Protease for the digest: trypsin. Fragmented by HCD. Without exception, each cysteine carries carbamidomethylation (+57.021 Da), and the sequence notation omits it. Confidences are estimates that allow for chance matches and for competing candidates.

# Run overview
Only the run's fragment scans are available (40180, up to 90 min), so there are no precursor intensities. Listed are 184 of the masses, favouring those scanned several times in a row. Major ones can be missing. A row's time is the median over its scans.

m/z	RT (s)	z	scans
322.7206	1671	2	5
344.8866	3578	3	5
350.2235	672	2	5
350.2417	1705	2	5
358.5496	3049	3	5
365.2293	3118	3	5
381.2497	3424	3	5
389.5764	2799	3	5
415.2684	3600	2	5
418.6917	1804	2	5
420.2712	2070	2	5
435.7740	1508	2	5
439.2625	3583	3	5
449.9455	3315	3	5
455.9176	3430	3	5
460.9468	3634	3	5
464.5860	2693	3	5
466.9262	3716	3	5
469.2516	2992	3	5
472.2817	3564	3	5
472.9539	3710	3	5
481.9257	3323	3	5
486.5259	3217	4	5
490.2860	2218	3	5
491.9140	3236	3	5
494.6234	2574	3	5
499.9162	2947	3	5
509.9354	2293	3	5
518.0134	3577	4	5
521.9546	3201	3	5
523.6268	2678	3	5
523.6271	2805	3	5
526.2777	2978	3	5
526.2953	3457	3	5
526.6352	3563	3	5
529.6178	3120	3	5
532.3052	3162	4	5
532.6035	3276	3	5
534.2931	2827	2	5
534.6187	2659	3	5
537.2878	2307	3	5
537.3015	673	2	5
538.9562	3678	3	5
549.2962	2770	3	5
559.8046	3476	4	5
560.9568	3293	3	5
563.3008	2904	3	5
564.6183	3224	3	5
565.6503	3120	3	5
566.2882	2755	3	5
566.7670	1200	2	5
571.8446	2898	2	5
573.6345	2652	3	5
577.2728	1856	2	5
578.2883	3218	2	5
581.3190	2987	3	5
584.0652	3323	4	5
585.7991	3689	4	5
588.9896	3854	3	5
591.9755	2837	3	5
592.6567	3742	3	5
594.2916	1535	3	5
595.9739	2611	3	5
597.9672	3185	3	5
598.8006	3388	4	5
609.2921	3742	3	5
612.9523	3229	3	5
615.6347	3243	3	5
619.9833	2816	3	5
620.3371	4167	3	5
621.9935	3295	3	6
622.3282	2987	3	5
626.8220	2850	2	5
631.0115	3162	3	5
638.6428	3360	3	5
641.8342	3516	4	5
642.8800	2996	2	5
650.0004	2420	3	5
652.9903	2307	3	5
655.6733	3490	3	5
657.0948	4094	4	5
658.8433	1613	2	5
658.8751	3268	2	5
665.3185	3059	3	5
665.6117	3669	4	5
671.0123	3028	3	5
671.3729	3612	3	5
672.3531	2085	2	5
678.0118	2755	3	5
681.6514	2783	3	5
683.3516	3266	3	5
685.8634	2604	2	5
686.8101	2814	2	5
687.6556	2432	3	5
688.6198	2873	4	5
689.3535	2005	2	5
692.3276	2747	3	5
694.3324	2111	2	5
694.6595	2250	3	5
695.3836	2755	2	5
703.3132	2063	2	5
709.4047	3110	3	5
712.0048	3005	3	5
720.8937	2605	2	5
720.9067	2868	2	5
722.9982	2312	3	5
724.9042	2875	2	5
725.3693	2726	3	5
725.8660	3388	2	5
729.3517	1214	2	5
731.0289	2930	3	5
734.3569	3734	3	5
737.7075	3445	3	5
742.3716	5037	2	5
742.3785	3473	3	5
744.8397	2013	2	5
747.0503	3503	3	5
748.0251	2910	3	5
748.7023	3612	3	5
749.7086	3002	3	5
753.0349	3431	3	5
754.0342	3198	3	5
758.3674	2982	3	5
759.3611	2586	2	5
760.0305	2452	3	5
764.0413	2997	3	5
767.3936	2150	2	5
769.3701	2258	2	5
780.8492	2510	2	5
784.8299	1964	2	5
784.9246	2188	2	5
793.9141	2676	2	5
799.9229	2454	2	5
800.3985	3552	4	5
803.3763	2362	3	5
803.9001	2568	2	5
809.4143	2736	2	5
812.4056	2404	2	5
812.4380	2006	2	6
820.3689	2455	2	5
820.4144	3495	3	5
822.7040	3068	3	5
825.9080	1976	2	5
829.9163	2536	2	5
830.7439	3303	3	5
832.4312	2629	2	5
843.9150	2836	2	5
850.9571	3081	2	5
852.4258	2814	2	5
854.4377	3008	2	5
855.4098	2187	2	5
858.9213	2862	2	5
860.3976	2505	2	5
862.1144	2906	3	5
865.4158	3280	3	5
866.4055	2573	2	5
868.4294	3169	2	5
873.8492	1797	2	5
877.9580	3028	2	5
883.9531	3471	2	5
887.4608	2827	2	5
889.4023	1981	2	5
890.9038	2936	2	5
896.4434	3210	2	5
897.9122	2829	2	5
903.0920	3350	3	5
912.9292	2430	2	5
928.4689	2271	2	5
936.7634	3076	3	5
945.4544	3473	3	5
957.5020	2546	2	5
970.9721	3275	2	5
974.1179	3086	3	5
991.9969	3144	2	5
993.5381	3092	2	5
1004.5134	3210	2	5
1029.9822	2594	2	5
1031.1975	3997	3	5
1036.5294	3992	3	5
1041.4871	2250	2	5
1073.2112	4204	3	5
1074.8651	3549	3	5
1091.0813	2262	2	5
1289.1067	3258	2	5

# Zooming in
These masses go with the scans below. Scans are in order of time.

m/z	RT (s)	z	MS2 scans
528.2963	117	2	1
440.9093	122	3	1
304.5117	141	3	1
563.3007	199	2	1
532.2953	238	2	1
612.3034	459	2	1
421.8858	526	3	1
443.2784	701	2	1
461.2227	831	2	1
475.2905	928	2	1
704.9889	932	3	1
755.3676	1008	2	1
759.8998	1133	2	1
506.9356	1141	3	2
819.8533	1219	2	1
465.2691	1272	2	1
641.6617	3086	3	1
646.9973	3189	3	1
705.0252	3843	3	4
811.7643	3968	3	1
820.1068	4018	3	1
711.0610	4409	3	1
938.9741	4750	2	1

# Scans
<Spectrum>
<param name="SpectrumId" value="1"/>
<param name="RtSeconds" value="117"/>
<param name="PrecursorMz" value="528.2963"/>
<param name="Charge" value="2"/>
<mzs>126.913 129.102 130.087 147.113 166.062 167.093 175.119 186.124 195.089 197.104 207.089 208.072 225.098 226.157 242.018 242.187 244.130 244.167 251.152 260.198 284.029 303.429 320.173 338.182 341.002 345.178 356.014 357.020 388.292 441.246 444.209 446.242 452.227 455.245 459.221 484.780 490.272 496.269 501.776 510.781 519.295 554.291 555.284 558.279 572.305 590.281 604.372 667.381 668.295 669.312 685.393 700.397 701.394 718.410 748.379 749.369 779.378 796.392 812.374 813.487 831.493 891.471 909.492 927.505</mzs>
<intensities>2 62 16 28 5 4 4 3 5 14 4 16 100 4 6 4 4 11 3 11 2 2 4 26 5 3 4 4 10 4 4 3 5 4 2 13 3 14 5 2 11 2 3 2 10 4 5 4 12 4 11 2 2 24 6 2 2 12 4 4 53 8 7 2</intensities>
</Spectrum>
Matched peaks: 147.11 = y1, 260.20 = y2, 388.29 = y3, 604.37 = y5, 718.41 = y6, 831.49 = y7, 484.78 = y8²⁺, 225.10 = b2, 338.18 = b3, 452.23 = b4, 668.30 = b6, 796.39 = b7, 455.25 = b8²⁺, 129.10 = y1-H2O, 130.09 = y1-NH3, 242.19 = y2-H2O, 700.40 = y6-H2O, 813.49 = y7-H2O, 207.09 = b2-H2O, 320.17 = b3-H2O, 779.38 = b7-NH3, 891.47 = b8-H2O, 446.24 = b8-H2O²⁺, 197.10 = a2, 519.30 = parent-H2O²⁺, 244.13 = int(DK), 251.15 = int(HL), 345.18 = int(TDK), 444.21 = int(LNTD), 459.22 = int(NTDK)
Possible identities: {"SHLNTDKIK": "confident"}

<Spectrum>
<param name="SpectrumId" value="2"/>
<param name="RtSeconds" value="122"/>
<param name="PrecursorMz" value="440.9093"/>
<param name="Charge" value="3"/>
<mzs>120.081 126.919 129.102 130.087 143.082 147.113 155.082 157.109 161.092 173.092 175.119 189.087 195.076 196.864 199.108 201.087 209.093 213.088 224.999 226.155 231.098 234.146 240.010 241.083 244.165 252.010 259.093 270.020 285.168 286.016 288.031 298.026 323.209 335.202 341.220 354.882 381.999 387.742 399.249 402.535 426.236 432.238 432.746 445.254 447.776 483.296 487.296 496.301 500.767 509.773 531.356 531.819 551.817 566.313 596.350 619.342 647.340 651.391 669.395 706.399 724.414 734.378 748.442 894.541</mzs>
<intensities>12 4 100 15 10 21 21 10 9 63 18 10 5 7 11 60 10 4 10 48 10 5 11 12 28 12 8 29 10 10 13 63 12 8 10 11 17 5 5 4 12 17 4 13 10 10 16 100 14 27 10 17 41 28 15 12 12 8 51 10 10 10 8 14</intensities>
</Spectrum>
Matched peaks: 147.11 = y1, 244.17 = y2, 669.40 = y6, 335.20 = y6²⁺, 399.25 = y7²⁺, 894.54 = y8, 447.78 = y8²⁺, 496.30 = y9²⁺, 201.09 = b2, 129.10 = y1-H2O, 130.09 = y1-NH3, 226.16 = y2-H2O, 483.30 = y4-H2O, 651.39 = y6-H2O, 487.30 = y9-H2O²⁺, 551.82 = y10-H2O²⁺, 173.09 = a2, 323.21 = int(PPK), 426.24 = int(KPAE)
Possible identities: {"AEEPPKPAEKPK": "confident"}

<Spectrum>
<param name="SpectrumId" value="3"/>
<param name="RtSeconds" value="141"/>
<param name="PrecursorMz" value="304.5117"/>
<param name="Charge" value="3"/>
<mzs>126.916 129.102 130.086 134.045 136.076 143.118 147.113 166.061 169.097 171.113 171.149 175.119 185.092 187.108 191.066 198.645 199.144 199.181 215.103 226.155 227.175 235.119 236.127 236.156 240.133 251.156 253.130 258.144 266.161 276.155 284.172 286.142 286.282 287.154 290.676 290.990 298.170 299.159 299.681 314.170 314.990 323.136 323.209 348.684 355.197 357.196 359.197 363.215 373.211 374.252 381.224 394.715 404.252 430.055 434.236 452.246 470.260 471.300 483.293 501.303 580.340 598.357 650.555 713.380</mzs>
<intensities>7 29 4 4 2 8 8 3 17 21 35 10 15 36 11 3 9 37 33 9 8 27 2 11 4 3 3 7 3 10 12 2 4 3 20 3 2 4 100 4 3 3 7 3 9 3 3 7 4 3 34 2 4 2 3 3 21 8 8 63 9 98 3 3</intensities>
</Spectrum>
Matched peaks: 147.11 = y1, 276.16 = y2, 373.21 = y3, 187.11 = y3²⁺, 501.30 = y4, 251.16 = y4²⁺, 598.36 = y5, 299.68 = y5²⁺, 215.10 = b2, 314.17 = b3, 129.10 = y1-H2O, 130.09 = y1-NH3, 258.14 = y2-H2O, 355.20 = y3-H2O, 483.29 = y4-H2O, 580.34 = y5-H2O, 290.68 = y5-H2O²⁺, 171.15 = int(VV-CO), 199.14 = int(VV), 226.16 = int(PK), 323.21 = int(PKP)
Possible identities: {"DVVPKPEK": "leaning"}

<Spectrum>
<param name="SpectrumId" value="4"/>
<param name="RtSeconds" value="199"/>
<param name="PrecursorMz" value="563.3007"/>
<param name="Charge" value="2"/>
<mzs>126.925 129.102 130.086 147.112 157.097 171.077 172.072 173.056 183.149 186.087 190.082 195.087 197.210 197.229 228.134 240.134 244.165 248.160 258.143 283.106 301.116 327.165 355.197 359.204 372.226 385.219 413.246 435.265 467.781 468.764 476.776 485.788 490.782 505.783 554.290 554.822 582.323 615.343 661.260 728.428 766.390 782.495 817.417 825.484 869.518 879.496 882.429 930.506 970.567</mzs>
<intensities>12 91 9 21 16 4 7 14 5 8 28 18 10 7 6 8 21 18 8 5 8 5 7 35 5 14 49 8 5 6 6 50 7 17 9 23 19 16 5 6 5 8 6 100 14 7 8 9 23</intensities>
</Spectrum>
Matched peaks: 147.11 = y1, 244.17 = y2, 372.23 = y3, 615.34 = y5, 728.43 = y6, 825.48 = y7, 413.25 = y7²⁺, 505.78 = y9²⁺, 173.06 = b2, 301.12 = b3, 882.43 = b8, 129.10 = y1-H2O, 130.09 = y1-NH3, 355.20 = y3-NH3, 468.76 = y8-NH3²⁺, 283.11 = b3-H2O, 554.29 = parent-H2O²⁺, 582.32 = int(PIKDQ)
Possible identities: {"DGQPIKDQPK": "confident"}
Probably mixed in: GVTSGKLVHTK (2+), giving 157.10 = b2, 248.16 = y2, 258.14 = b3, 385.22 = y3, 869.52 = y8, 970.57 = y9

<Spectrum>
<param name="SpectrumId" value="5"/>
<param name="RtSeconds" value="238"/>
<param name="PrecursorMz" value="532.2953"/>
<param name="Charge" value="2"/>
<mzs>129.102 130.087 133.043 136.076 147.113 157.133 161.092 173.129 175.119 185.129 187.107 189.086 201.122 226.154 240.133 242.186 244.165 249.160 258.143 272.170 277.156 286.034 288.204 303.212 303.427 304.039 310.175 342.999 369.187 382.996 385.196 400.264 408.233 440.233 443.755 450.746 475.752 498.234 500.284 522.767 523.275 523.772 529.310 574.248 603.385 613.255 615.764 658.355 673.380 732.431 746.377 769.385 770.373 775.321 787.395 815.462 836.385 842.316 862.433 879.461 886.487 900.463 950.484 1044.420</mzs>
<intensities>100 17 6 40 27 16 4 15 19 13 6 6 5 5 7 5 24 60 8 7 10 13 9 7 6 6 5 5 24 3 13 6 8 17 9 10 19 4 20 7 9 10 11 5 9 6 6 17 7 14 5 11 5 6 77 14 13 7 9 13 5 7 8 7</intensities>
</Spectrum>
Matched peaks: 147.11 = y1, 603.39 = y5, 732.43 = y6, 879.46 = y7, 440.23 = y7²⁺, 950.48 = y8, 475.75 = y8²⁺, 185.13 = b2, 129.10 = y1-H2O, 130.09 = y1-NH3, 258.14 = y2-NH3, 815.46 = y7-CH4SO, 862.43 = y7-NH3, 408.23 = y7-CH4SO²⁺, 443.76 = y8-CH4SO²⁺, 900.46 = b8-NH3, 157.13 = a2
Possible identities: {"LAM[Oxidation]ESLKQK": "confident"}

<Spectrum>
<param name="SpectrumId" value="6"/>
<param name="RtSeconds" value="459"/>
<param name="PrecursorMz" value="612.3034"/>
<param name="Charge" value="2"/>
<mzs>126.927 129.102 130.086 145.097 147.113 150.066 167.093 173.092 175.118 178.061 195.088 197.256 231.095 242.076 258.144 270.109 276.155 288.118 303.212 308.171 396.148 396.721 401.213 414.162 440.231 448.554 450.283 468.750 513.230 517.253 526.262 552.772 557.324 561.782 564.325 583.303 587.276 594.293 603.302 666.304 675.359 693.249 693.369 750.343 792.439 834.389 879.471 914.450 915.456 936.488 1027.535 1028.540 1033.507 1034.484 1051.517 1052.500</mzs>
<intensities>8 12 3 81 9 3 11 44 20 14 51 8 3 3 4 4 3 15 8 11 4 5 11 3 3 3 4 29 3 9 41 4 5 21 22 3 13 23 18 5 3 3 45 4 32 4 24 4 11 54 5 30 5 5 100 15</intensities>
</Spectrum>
Matched peaks: 175.12 = y1, 303.21 = y2, 450.28 = y3, 564.33 = y4, 693.37 = y5, 792.44 = y6, 396.72 = y6²⁺, 879.47 = y7, 440.23 = y7²⁺, 936.49 = y8, 468.75 = y8²⁺, 1051.52 = y9, 526.26 = y9²⁺, 561.78 = y10²⁺, 173.09 = b2, 288.12 = b3, 675.36 = y5-H2O, 1033.51 = y9-H2O, 1034.48 = y9-NH3, 517.25 = y9-H2O²⁺, 552.77 = y10-H2O²⁺, 270.11 = b3-H2O, 414.16 = b5-H2O, 513.23 = b6-H2O, 145.10 = a2, 603.30 = parent-H2O²⁺
Possible identities: {"TADGSVENFKR": "confident"}

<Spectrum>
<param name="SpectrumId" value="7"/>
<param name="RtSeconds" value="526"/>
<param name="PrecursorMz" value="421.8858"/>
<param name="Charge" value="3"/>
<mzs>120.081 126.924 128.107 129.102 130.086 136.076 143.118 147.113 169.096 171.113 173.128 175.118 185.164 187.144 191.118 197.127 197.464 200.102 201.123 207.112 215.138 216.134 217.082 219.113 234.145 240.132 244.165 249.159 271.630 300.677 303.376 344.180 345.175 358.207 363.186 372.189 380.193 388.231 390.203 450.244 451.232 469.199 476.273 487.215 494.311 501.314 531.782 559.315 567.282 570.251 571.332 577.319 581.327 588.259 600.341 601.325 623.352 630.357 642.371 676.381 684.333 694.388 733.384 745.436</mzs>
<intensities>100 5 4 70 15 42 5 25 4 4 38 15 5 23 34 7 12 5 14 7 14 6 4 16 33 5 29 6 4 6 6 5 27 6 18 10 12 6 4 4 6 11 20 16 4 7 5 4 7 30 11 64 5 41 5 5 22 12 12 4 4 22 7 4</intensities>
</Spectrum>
Matched peaks: 147.11 = y1, 234.15 = y2, 363.19 = y3, 476.27 = y4, 577.32 = y5, 676.38 = y6, 372.19 = b4, 487.22 = b5, 588.26 = b6, 451.23 = b9²⁺, 129.10 = y1-H2O, 130.09 = y1-NH3, 216.13 = y2-H2O, 345.18 = y3-H2O, 559.32 = y5-H2O, 169.10 = b2-NH3, 240.13 = b3-NH3, 120.08 = b3-H2O²⁺, 469.20 = b5-H2O, 570.25 = b6-H2O, 173.13 = int(TV-CO), 187.14 = int(TL-CO), 197.13 = int(TL-H2O), 201.12 = int(TV), 215.14 = int(TL), 217.08 = int(DT), 344.18 = int(TLE)
Possible identities: {"KGADDTVTLESK": "confident"}

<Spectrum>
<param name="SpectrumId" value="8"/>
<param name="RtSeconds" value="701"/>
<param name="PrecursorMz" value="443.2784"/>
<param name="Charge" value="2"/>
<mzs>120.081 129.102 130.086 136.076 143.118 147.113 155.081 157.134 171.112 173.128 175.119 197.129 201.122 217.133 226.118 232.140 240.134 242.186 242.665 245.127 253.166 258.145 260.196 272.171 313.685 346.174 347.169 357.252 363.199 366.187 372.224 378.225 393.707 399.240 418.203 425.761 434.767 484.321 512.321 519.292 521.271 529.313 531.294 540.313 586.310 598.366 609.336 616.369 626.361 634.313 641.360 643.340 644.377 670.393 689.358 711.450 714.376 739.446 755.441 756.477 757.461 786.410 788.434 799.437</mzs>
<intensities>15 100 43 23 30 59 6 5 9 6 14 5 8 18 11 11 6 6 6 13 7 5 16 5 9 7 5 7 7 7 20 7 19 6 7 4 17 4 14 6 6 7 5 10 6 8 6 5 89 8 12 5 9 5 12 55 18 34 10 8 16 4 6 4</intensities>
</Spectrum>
Matched peaks: 175.12 = y1, 531.29 = y4, 644.38 = y5, 757.46 = y6, 242.19 = b2, 484.32 = b4, 242.67 = b4²⁺, 598.37 = b5, 711.45 = b6, 626.36 = y5-H2O, 313.69 = y5-H2O²⁺, 739.45 = y6-H2O, 434.77 = parent-NH3²⁺
Possible identities: {"KLIENIR": "leaning"}

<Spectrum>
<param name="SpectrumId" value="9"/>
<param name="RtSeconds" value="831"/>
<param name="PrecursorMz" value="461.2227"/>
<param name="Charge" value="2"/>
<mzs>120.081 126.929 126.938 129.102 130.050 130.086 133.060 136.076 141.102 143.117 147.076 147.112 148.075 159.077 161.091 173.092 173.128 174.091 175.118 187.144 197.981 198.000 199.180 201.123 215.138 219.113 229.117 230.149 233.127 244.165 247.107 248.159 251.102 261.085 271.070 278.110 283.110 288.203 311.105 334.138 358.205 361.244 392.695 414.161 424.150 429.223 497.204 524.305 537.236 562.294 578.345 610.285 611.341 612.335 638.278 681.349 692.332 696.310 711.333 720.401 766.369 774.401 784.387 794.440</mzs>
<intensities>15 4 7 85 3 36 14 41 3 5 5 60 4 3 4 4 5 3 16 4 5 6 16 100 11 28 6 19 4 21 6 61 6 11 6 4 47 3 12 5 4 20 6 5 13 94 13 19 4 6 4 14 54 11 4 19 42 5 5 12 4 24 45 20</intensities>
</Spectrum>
Matched peaks: 147.11 = y1, 248.16 = y2, 361.24 = y3, 524.31 = y4, 611.34 = y5, 774.40 = y6, 311.11 = b2, 129.10 = y1-H2O, 130.09 = y1-NH3, 230.15 = y2-H2O, 247.11 = b2-CH4SO, 334.14 = b3-CH4SO, 497.20 = b4-CH4SO, 610.29 = b5-CH4SO, 711.33 = b6-CH4SO, 283.11 = a2, 429.22 = parent-CH4SO²⁺, 136.08 = immonium Y
Possible identities: {"M[Oxidation]YSYITK": "confident"}

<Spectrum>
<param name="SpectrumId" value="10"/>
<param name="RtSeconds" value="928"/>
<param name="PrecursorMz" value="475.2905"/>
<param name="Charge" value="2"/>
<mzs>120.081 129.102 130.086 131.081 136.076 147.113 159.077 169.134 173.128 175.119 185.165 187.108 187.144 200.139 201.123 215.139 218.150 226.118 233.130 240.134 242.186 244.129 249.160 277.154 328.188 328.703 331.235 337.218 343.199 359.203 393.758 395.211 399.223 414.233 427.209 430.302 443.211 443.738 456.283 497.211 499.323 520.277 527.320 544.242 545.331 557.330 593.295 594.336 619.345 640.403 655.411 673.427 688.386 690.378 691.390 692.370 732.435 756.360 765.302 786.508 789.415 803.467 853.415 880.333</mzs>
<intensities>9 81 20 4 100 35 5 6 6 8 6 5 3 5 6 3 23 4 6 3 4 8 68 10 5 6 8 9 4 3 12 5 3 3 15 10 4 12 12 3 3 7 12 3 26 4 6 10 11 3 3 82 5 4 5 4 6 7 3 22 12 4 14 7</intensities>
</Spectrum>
Matched peaks: 147.11 = y1, 218.15 = y2, 331.24 = y3, 430.30 = y4, 545.33 = y5, 673.43 = y6, 337.22 = y6²⁺, 786.51 = y7, 393.76 = y7²⁺, 277.15 = b2, 520.28 = b4, 619.35 = b5, 732.44 = b6, 803.47 = b7, 129.10 = y1-H2O, 130.09 = y1-NH3, 200.14 = y2-H2O, 201.12 = y2-NH3, 527.32 = y5-H2O, 655.41 = y6-H2O, 328.70 = y6-NH3²⁺, 249.16 = a2, 242.19 = int(LK), 244.13 = int(KD), 328.19 = int(DVI), 343.20 = int(KDV), 399.22 = int(DVIA), 456.28 = int(LKDV), 136.08 = immonium Y
Possible identities: {"YLKDVIAK": "confident"}

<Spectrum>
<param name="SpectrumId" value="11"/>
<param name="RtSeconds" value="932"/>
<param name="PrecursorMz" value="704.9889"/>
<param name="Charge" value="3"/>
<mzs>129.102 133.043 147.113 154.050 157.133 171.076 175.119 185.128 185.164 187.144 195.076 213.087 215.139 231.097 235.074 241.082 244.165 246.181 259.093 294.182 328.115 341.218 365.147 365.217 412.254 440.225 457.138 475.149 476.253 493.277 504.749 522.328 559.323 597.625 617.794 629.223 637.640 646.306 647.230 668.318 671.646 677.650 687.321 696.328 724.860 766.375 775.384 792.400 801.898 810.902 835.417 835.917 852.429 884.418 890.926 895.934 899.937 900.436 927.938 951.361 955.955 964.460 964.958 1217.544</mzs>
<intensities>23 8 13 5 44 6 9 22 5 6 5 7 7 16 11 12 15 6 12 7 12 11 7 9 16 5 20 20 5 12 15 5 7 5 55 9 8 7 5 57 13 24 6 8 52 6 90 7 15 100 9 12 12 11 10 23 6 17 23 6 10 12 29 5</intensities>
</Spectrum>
Matched peaks: 175.12 = y1, 440.23 = y6²⁺, 504.75 = y7²⁺, 617.79 = y9²⁺, 668.32 = y10²⁺, 724.86 = y11²⁺, 775.38 = y12²⁺, 810.90 = y13²⁺, 884.42 = y14²⁺, 927.94 = y15²⁺, 259.09 = b2, 1217.54 = y9-NH3, 766.38 = y12-H2O²⁺, 801.90 = y13-H2O²⁺, 895.93 = y15-CH4SO²⁺, 241.08 = b2-H2O, 328.12 = b3-H2O, 475.15 = b4-H2O, 647.23 = b6-H2O, 231.10 = a2, 187.14 = int(TL-CO), 215.14 = int(TL), 235.07 = int(SM[Oxidation])
Possible identities: {"EESM[Oxidation]ATLTPEEREQYQR": "confident"}

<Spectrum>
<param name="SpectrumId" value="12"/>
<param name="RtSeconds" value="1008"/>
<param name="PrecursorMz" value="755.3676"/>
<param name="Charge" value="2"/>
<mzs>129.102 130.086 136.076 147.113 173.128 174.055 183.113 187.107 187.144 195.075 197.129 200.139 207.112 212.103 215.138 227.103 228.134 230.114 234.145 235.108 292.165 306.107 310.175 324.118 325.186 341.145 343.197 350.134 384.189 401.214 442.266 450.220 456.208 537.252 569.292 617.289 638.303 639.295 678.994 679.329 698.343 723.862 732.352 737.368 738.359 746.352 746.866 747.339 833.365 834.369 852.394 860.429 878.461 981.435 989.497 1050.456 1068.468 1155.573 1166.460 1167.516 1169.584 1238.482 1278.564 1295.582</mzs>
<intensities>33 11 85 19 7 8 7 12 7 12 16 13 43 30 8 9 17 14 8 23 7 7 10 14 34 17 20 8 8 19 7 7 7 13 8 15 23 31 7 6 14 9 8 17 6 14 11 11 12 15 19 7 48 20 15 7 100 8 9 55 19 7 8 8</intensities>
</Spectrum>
Matched peaks: 147.11 = y1, 310.18 = y2, 878.46 = y7, 1169.58 = y9, 698.34 = y11²⁺, 212.10 = b2, 341.15 = b3, 129.10 = y1-H2O, 130.09 = y1-NH3, 292.17 = y2-H2O, 989.50 = y8-NH3, 195.08 = b2-NH3, 324.12 = b3-NH3, 746.35 = parent-H2O²⁺, 456.21 = int(PDDK), 569.29 = int(PDDKL), 732.35 = int(PDDKLY), 136.08 = immonium Y
Possible identities: {"NPEYQPDDKLYK": "confident"}

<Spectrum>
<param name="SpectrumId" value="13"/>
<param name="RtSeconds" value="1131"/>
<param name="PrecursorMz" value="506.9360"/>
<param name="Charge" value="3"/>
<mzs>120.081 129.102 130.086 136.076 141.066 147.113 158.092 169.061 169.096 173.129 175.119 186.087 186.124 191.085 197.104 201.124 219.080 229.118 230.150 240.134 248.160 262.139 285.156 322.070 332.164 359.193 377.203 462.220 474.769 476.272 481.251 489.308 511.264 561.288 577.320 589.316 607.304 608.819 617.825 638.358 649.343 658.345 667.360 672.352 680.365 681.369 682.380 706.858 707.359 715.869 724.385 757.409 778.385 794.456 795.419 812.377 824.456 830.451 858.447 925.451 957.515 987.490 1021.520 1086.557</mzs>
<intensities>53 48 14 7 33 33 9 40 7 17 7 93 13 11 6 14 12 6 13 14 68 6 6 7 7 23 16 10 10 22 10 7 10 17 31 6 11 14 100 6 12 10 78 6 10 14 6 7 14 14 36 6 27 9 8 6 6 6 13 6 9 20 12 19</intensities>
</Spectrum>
Matched peaks: 147.11 = y1, 248.16 = y2, 377.20 = y3, 476.27 = y4, 577.32 = y5, 724.39 = y6, 1021.52 = y9, 511.26 = y9²⁺, 589.32 = y10²⁺, 617.83 = y11²⁺, 667.36 = y12²⁺, 186.09 = b2, 285.16 = b3, 795.42 = b8, 129.10 = y1-H2O, 130.09 = y1-NH3, 230.15 = y2-H2O, 359.19 = y3-H2O, 707.36 = y6-NH3, 608.82 = y11-H2O²⁺, 715.87 = y13-NH3²⁺, 169.06 = b2-NH3, 481.25 = b5-NH3, 649.34 = b7-NH3, 778.39 = b8-NH3, 925.45 = b9-NH3, 158.09 = a2, 169.10 = int(PA), 173.13 = int(TV-CO), 201.12 = int(TV), 229.12 = int(VE), 120.08 = immonium F
Possible identities: {"ANVGRPAEFTVETK": "confident"}

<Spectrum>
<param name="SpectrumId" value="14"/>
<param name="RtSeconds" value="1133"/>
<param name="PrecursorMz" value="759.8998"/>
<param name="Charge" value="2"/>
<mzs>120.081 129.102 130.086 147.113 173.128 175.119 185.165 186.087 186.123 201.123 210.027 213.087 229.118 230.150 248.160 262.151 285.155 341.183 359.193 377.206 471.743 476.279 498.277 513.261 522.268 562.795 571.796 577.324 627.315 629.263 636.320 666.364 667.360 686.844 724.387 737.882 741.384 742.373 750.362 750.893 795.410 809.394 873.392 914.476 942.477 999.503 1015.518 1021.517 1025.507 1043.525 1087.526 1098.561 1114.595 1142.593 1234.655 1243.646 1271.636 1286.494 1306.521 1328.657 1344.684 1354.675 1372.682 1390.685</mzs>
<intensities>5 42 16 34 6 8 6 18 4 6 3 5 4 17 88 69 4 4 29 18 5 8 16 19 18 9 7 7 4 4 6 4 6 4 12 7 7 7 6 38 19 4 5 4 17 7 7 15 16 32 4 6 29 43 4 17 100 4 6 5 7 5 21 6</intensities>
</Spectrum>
The same neutral mass as scan 13, in a different charge state and at about the same time. Recurring here: that scan's b8, y1, y2, y3, y5, y6, y9 and y12²⁺.
Matched peaks: 147.11 = y1, 248.16 = y2, 377.21 = y3, 577.32 = y5, 724.39 = y6, 1021.52 = y9, 667.36 = y12²⁺, 186.09 = b2, 285.16 = b3, 498.28 = b5, 666.36 = b7, 795.41 = b8, 942.48 = b9, 471.74 = b9²⁺, 1043.53 = b10, 522.27 = b10²⁺, 1142.59 = b11, 571.80 = b11²⁺, 1271.64 = b12, 636.32 = b12²⁺, 1372.68 = b13, 686.84 = b13²⁺, 129.10 = y1-H2O, 130.09 = y1-NH3, 230.15 = y2-H2O, 359.19 = y3-H2O, 1025.51 = b10-H2O, 513.26 = b10-H2O²⁺, 562.80 = b11-H2O²⁺, 627.32 = b12-H2O²⁺, 1354.68 = b13-H2O, 914.48 = a9, 1114.60 = a11, 1243.65 = a12, 1344.68 = a13, 750.89 = parent-H2O²⁺, 173.13 = int(TV-CO), 201.12 = int(TV), 229.12 = int(VE), 120.08 = immonium F
Possible identities: {"ANVGRPAEFTVETK": "confident"}

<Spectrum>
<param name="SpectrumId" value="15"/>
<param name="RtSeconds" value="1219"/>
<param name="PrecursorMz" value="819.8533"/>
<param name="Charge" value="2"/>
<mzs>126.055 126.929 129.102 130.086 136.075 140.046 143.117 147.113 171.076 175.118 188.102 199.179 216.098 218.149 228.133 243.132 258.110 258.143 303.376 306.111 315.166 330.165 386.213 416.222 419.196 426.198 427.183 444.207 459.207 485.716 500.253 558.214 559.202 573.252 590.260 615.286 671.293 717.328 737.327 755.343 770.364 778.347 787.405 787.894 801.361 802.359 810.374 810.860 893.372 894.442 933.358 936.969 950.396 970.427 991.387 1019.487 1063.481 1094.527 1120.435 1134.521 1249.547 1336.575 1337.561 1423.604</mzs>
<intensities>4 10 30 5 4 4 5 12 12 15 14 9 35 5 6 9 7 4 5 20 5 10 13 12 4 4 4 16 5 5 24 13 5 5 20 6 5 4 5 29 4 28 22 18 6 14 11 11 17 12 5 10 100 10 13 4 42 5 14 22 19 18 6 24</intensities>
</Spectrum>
Matched peaks: 175.12 = y1, 386.21 = y3, 500.25 = y4, 615.29 = y5, 778.35 = y6, 893.37 = y7, 950.40 = y8, 1063.48 = y9, 1134.52 = y10, 1249.55 = y11, 1336.58 = y12, 1423.60 = y13, 216.10 = b2, 933.36 = y8-NH3, 558.21 = b6-H2O, 559.20 = b6-NH3, 671.29 = b7-H2O, 188.10 = a2, 136.08 = immonium Y
Possible identities: {"NTSSDALGDYDNPNR": "confident"}

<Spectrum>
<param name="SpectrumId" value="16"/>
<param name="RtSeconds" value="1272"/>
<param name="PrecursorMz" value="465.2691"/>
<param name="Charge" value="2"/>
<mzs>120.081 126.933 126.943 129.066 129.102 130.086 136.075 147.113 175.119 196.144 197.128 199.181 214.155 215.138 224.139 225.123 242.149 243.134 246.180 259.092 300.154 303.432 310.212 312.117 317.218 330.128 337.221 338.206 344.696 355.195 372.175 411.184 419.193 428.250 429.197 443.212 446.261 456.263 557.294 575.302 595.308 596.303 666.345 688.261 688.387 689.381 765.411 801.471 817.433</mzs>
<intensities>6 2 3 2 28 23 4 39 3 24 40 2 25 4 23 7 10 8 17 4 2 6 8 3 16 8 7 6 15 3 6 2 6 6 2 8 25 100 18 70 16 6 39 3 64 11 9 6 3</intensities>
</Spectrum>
Matched peaks: 147.11 = y1, 246.18 = y2, 317.22 = y3, 446.26 = y4, 575.30 = y5, 688.39 = y6, 344.70 = y6²⁺, 801.47 = y7, 242.15 = b2, 129.10 = y1-H2O, 130.09 = y1-NH3, 428.25 = y4-H2O, 557.29 = y5-H2O, 224.14 = b2-H2O, 225.12 = b2-NH3, 337.22 = b3-H2O, 338.21 = b3-NH3, 595.31 = b5-H2O, 666.35 = b6-H2O, 765.41 = b7-H2O, 214.16 = a2, 456.26 = parent-H2O²⁺, 215.14 = int(IE-CO), 243.13 = int(IE), 259.09 = int(EE), 300.15 = int(EAV), 312.12 = int(EEA-H2O), 330.13 = int(EEA), 372.18 = int(IEE), 429.20 = int(EEAV), 443.21 = int(IEEA)
Possible identities: {"QLIEEAVK": "confident"}

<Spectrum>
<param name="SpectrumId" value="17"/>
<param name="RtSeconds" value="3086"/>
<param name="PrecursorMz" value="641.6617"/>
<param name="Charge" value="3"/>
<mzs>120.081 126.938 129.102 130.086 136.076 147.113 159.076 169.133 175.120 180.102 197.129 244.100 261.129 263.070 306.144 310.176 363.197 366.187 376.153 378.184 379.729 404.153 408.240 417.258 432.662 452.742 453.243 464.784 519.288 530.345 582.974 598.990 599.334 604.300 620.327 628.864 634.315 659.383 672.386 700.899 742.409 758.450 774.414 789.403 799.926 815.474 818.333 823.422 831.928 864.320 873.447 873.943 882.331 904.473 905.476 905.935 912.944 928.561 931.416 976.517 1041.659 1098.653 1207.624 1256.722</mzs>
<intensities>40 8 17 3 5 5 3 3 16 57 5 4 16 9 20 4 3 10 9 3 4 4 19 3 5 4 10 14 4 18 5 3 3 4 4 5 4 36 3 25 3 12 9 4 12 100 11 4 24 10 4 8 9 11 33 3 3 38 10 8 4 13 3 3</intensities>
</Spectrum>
Matched peaks: 175.12 = y1, 417.26 = y3, 530.35 = y4, 659.38 = y5, 758.45 = y6, 379.73 = y6²⁺, 815.47 = y7, 408.24 = y7²⁺, 928.56 = y8, 464.78 = y8²⁺, 1041.66 = y9, 1098.65 = y10, 1256.72 = y12, 628.86 = y12²⁺, 672.39 = y13²⁺, 700.90 = y14²⁺, 774.41 = y15²⁺, 831.93 = y16²⁺, 261.13 = b2, 376.15 = b3, 882.33 = b9, 799.93 = y16-CH4SO²⁺, 823.42 = y16-NH3²⁺, 197.13 = b2-CH4SO, 818.33 = b9-CH4SO, 864.32 = b9-H2O, 931.42 = b10-CH4SO, 620.33 = parent-CH4SO³⁺, 159.08 = int(GT), 263.07 = int(M[Oxidation]D)
Possible identities: {"IM[Oxidation]DM[Oxidation]GSGTGLLGVELNKR": "confident"}

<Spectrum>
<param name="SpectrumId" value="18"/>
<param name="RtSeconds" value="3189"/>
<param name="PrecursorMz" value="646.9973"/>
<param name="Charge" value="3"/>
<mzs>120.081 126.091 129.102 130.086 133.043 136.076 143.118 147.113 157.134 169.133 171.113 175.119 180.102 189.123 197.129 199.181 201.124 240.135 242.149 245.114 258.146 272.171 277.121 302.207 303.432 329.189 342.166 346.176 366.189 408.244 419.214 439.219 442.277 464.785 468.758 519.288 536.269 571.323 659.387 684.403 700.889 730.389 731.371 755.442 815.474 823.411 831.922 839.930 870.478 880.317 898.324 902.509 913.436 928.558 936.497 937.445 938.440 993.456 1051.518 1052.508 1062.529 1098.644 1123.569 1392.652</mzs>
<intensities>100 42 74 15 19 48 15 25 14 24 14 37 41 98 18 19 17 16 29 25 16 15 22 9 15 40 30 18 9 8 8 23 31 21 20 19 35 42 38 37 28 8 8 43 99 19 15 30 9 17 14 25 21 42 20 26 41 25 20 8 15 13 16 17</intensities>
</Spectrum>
Compared with scan 17, the neutral mass is about 16.01 Da heavier. Shared peaks include that scan's y1, y5, y7, y7²⁺, y8, y8²⁺, y10 and y14²⁺. Shifted by that mass, divided by the ion's charge: that scan's b9 to 898.32, y16²⁺ to 839.93.
Matched peaks: 175.12 = y1, 659.39 = y5, 815.47 = y7, 408.24 = y7²⁺, 928.56 = y8, 464.79 = y8²⁺, 1098.64 = y10, 700.89 = y14²⁺, 839.93 = y16²⁺, 913.44 = y17²⁺, 898.32 = b9, 197.13 = b2-CH4SO, 880.32 = b9-H2O
Possible identities: {"IM[Oxidation]DM[Dioxidation]GSGTGLLGVELNKR": "fairly confident"}

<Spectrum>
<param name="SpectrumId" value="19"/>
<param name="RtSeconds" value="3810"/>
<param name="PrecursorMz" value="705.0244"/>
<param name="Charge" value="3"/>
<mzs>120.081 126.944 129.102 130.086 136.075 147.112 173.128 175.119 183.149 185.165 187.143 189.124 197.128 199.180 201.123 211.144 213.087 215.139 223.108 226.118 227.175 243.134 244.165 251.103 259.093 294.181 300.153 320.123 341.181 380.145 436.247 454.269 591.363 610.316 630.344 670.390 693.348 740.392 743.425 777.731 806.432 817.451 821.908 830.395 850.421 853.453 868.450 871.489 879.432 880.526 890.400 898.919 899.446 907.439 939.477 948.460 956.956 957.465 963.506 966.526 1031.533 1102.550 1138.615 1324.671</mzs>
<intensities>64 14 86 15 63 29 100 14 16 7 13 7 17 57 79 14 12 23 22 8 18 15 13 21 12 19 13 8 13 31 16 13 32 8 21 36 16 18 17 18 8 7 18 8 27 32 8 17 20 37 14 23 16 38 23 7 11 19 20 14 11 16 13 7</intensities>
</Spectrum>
Matched peaks: no assignments
Possible identities: none found

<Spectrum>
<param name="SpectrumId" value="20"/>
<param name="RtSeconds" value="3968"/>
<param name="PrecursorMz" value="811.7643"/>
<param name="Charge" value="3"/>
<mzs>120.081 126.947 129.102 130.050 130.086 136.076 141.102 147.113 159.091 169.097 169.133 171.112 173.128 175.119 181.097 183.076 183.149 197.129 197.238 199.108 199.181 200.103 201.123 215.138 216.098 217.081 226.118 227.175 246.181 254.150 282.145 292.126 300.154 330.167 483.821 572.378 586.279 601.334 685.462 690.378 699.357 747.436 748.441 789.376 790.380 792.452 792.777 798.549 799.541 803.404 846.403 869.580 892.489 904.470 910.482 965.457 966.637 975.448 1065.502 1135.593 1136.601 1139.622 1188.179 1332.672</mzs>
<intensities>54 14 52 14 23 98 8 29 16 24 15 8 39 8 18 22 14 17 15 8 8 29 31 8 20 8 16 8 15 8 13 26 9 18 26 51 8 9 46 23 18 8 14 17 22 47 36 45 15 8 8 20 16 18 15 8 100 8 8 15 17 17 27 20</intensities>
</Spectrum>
Matched peaks: 147.11 = y1, 246.18 = y2, 173.13 = y3²⁺, 572.38 = y6, 685.46 = y7, 798.55 = y8, 869.58 = y9, 966.64 = y10, 483.82 = y10²⁺, 200.10 = b2, 586.28 = b6, 846.40 = b8, 975.45 = b9, 129.10 = y1-H2O, 130.09 = y1-NH3, 183.08 = b2-NH3, 141.10 = int(PA-CO), 169.10 = int(PA), 171.11 = int(LG), 199.18 = int(LI-CO), 216.10 = int(NT), 217.08 = int(SE), 227.18 = int(LI), 330.17 = int(SEL), 136.08 = immonium Y
Possible identities: {"AQGSELIM[Oxidation]EYNTNPALLGGLVVK": "confident"}

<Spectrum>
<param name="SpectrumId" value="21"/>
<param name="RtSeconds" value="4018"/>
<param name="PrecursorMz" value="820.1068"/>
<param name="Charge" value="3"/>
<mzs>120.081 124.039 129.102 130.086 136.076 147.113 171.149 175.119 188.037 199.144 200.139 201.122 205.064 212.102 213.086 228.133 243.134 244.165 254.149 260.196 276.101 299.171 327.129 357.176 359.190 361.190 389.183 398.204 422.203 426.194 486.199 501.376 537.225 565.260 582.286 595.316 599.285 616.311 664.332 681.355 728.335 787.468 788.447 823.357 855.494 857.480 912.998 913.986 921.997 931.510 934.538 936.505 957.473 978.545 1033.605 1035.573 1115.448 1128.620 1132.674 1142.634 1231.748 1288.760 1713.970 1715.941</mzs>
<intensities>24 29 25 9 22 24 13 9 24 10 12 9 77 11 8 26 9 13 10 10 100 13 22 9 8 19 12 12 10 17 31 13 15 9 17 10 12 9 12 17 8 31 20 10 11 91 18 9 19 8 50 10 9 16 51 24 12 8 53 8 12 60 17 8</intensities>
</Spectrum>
Matched peaks: 147.11 = y1, 260.20 = y2, 501.38 = y4, 787.47 = y7, 934.54 = y8, 1033.61 = y9, 1132.67 = y10, 1231.75 = y11, 1288.76 = y12, 1713.97 = y16, 857.48 = y16²⁺, 922.00 = y17²⁺, 978.55 = y18²⁺, 1035.57 = y19²⁺, 205.06 = b2, 276.10 = b3, 389.18 = b4, 616.31 = b6, 129.10 = y1-H2O, 130.09 = y1-NH3, 913.00 = y17-H2O²⁺, 212.10 = b3-CH4SO, 486.20 = b5-NH3, 599.29 = b6-NH3, 681.36 = b7-CH4SO, 728.34 = b7-NH3, 361.19 = a4, 171.15 = int(VV-CO), 199.14 = int(VV), 200.14 = int(LN-CO), 213.09 = int(PD), 228.13 = int(LN), 243.13 = int(LE), 299.17 = int(ALN), 327.13 = int(PDN), 357.18 = int(NLE), 582.29 = int(PDNVGV), 120.08 = immonium F
Possible identities: {"GM[Oxidation]ALNLEPDNVGVVVFGNDKLIK": "confident"}

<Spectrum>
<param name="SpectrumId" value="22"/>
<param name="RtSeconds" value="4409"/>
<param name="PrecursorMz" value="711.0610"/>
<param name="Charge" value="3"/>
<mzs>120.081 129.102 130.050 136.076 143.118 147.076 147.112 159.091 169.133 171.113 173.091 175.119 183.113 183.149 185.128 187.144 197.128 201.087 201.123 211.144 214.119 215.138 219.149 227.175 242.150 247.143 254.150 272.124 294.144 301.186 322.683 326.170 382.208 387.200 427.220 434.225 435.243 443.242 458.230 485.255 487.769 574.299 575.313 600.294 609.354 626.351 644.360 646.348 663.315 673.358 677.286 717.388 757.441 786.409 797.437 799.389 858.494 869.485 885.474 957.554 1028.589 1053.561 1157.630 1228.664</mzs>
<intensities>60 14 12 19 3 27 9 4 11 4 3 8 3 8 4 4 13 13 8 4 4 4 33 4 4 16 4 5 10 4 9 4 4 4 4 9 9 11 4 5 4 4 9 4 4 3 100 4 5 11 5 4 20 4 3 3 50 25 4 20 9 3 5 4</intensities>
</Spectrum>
Matched peaks: 147.11 = y1, 434.23 = y4, 644.36 = y6, 322.68 = y6²⁺, 757.44 = y7, 858.49 = y8, 957.55 = y9, 1028.59 = y10, 1157.63 = y11, 1228.66 = y12, 247.14 = b2, 575.31 = b6, 646.35 = b7, 717.39 = b8, 129.10 = y1-H2O, 201.12 = y2-NH3, 301.19 = y3-H2O, 626.35 = y6-H2O, 387.20 = b4-H2O, 786.41 = b9-H2O, 885.47 = b10-H2O, 219.15 = a2, 143.12 = int(GL-CO), 171.11 = int(GL), 173.09 = int(TA), 183.15 = int(IP-CO), 185.13 = int(LA), 187.14 = int(TI-CO), 197.13 = int(TI-H2O), 201.09 = int(AE), 211.14 = int(IP), 215.14 = int(TI), 242.15 = int(AGL), 272.12 = int(AEA), 326.17 = int(PID), 120.08 = immonium F
Possible identities: {"FVSAGLAASVAEAVTIPIDTAK": "confident"}

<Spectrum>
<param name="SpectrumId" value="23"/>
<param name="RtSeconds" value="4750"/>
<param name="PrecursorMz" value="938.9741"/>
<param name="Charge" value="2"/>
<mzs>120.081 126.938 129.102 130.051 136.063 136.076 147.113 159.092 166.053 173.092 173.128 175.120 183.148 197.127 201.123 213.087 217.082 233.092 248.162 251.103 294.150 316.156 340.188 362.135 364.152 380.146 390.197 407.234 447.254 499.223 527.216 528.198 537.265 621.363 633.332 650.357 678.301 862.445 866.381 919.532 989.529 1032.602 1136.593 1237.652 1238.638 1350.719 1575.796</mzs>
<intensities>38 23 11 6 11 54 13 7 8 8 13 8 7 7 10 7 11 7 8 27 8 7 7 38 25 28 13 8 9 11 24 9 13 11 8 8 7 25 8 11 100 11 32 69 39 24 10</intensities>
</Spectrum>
Matched peaks: 147.11 = y1, 390.20 = y3, 537.27 = y4, 650.36 = y5, 989.53 = y8, 1136.59 = y9, 1237.65 = y10, 1350.72 = y11, 251.10 = b2, 380.15 = b3, 527.22 = b4, 129.10 = y1-H2O, 633.33 = y5-NH3, 233.09 = b2-H2O, 362.14 = b3-H2O, 499.22 = a4, 217.08 = int(SE), 340.19 = int(PIE), 364.15 = int(SEF), 120.08 = immonium F, 136.08 = immonium Y
Possible identities: {"YSEFITFPIELFNEK": "confident"}

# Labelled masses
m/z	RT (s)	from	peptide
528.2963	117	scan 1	SHLNTDKIK
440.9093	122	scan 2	AEEPPKPAEKPK
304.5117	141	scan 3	DVVPKPEK (uncertain)
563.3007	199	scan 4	DGQPIKDQPK
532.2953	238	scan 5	LAM[Oxidation]ESLKQK
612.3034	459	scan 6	TADGSVENFKR
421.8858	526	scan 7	KGADDTVTLESK
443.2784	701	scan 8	KLIENIR (uncertain)
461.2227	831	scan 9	M[Oxidation]YSYITK
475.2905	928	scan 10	YLKDVIAK
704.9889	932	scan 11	EESM[Oxidation]ATLTPEEREQYQR
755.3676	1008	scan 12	NPEYQPDDKLYK
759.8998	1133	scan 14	ANVGRPAEFTVETK
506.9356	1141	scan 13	ANVGRPAEFTVETK
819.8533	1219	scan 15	NTSSDALGDYDNPNR
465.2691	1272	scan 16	QLIEEAVK
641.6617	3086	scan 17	IM[Oxidation]DM[Oxidation]GSGTGLLGVELNKR
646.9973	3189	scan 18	IM[Oxidation]DM[Dioxidation]GSGTGLLGVELNKR
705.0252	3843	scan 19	unlabelled
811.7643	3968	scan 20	AQGSELIM[Oxidation]EYNTNPALLGGLVVK
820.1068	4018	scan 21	GM[Oxidation]ALNLEPDNVGVVVFGNDKLIK
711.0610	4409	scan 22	FVSAGLAASVAEAVTIPIDTAK
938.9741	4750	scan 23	YSEFITFPIELFNEK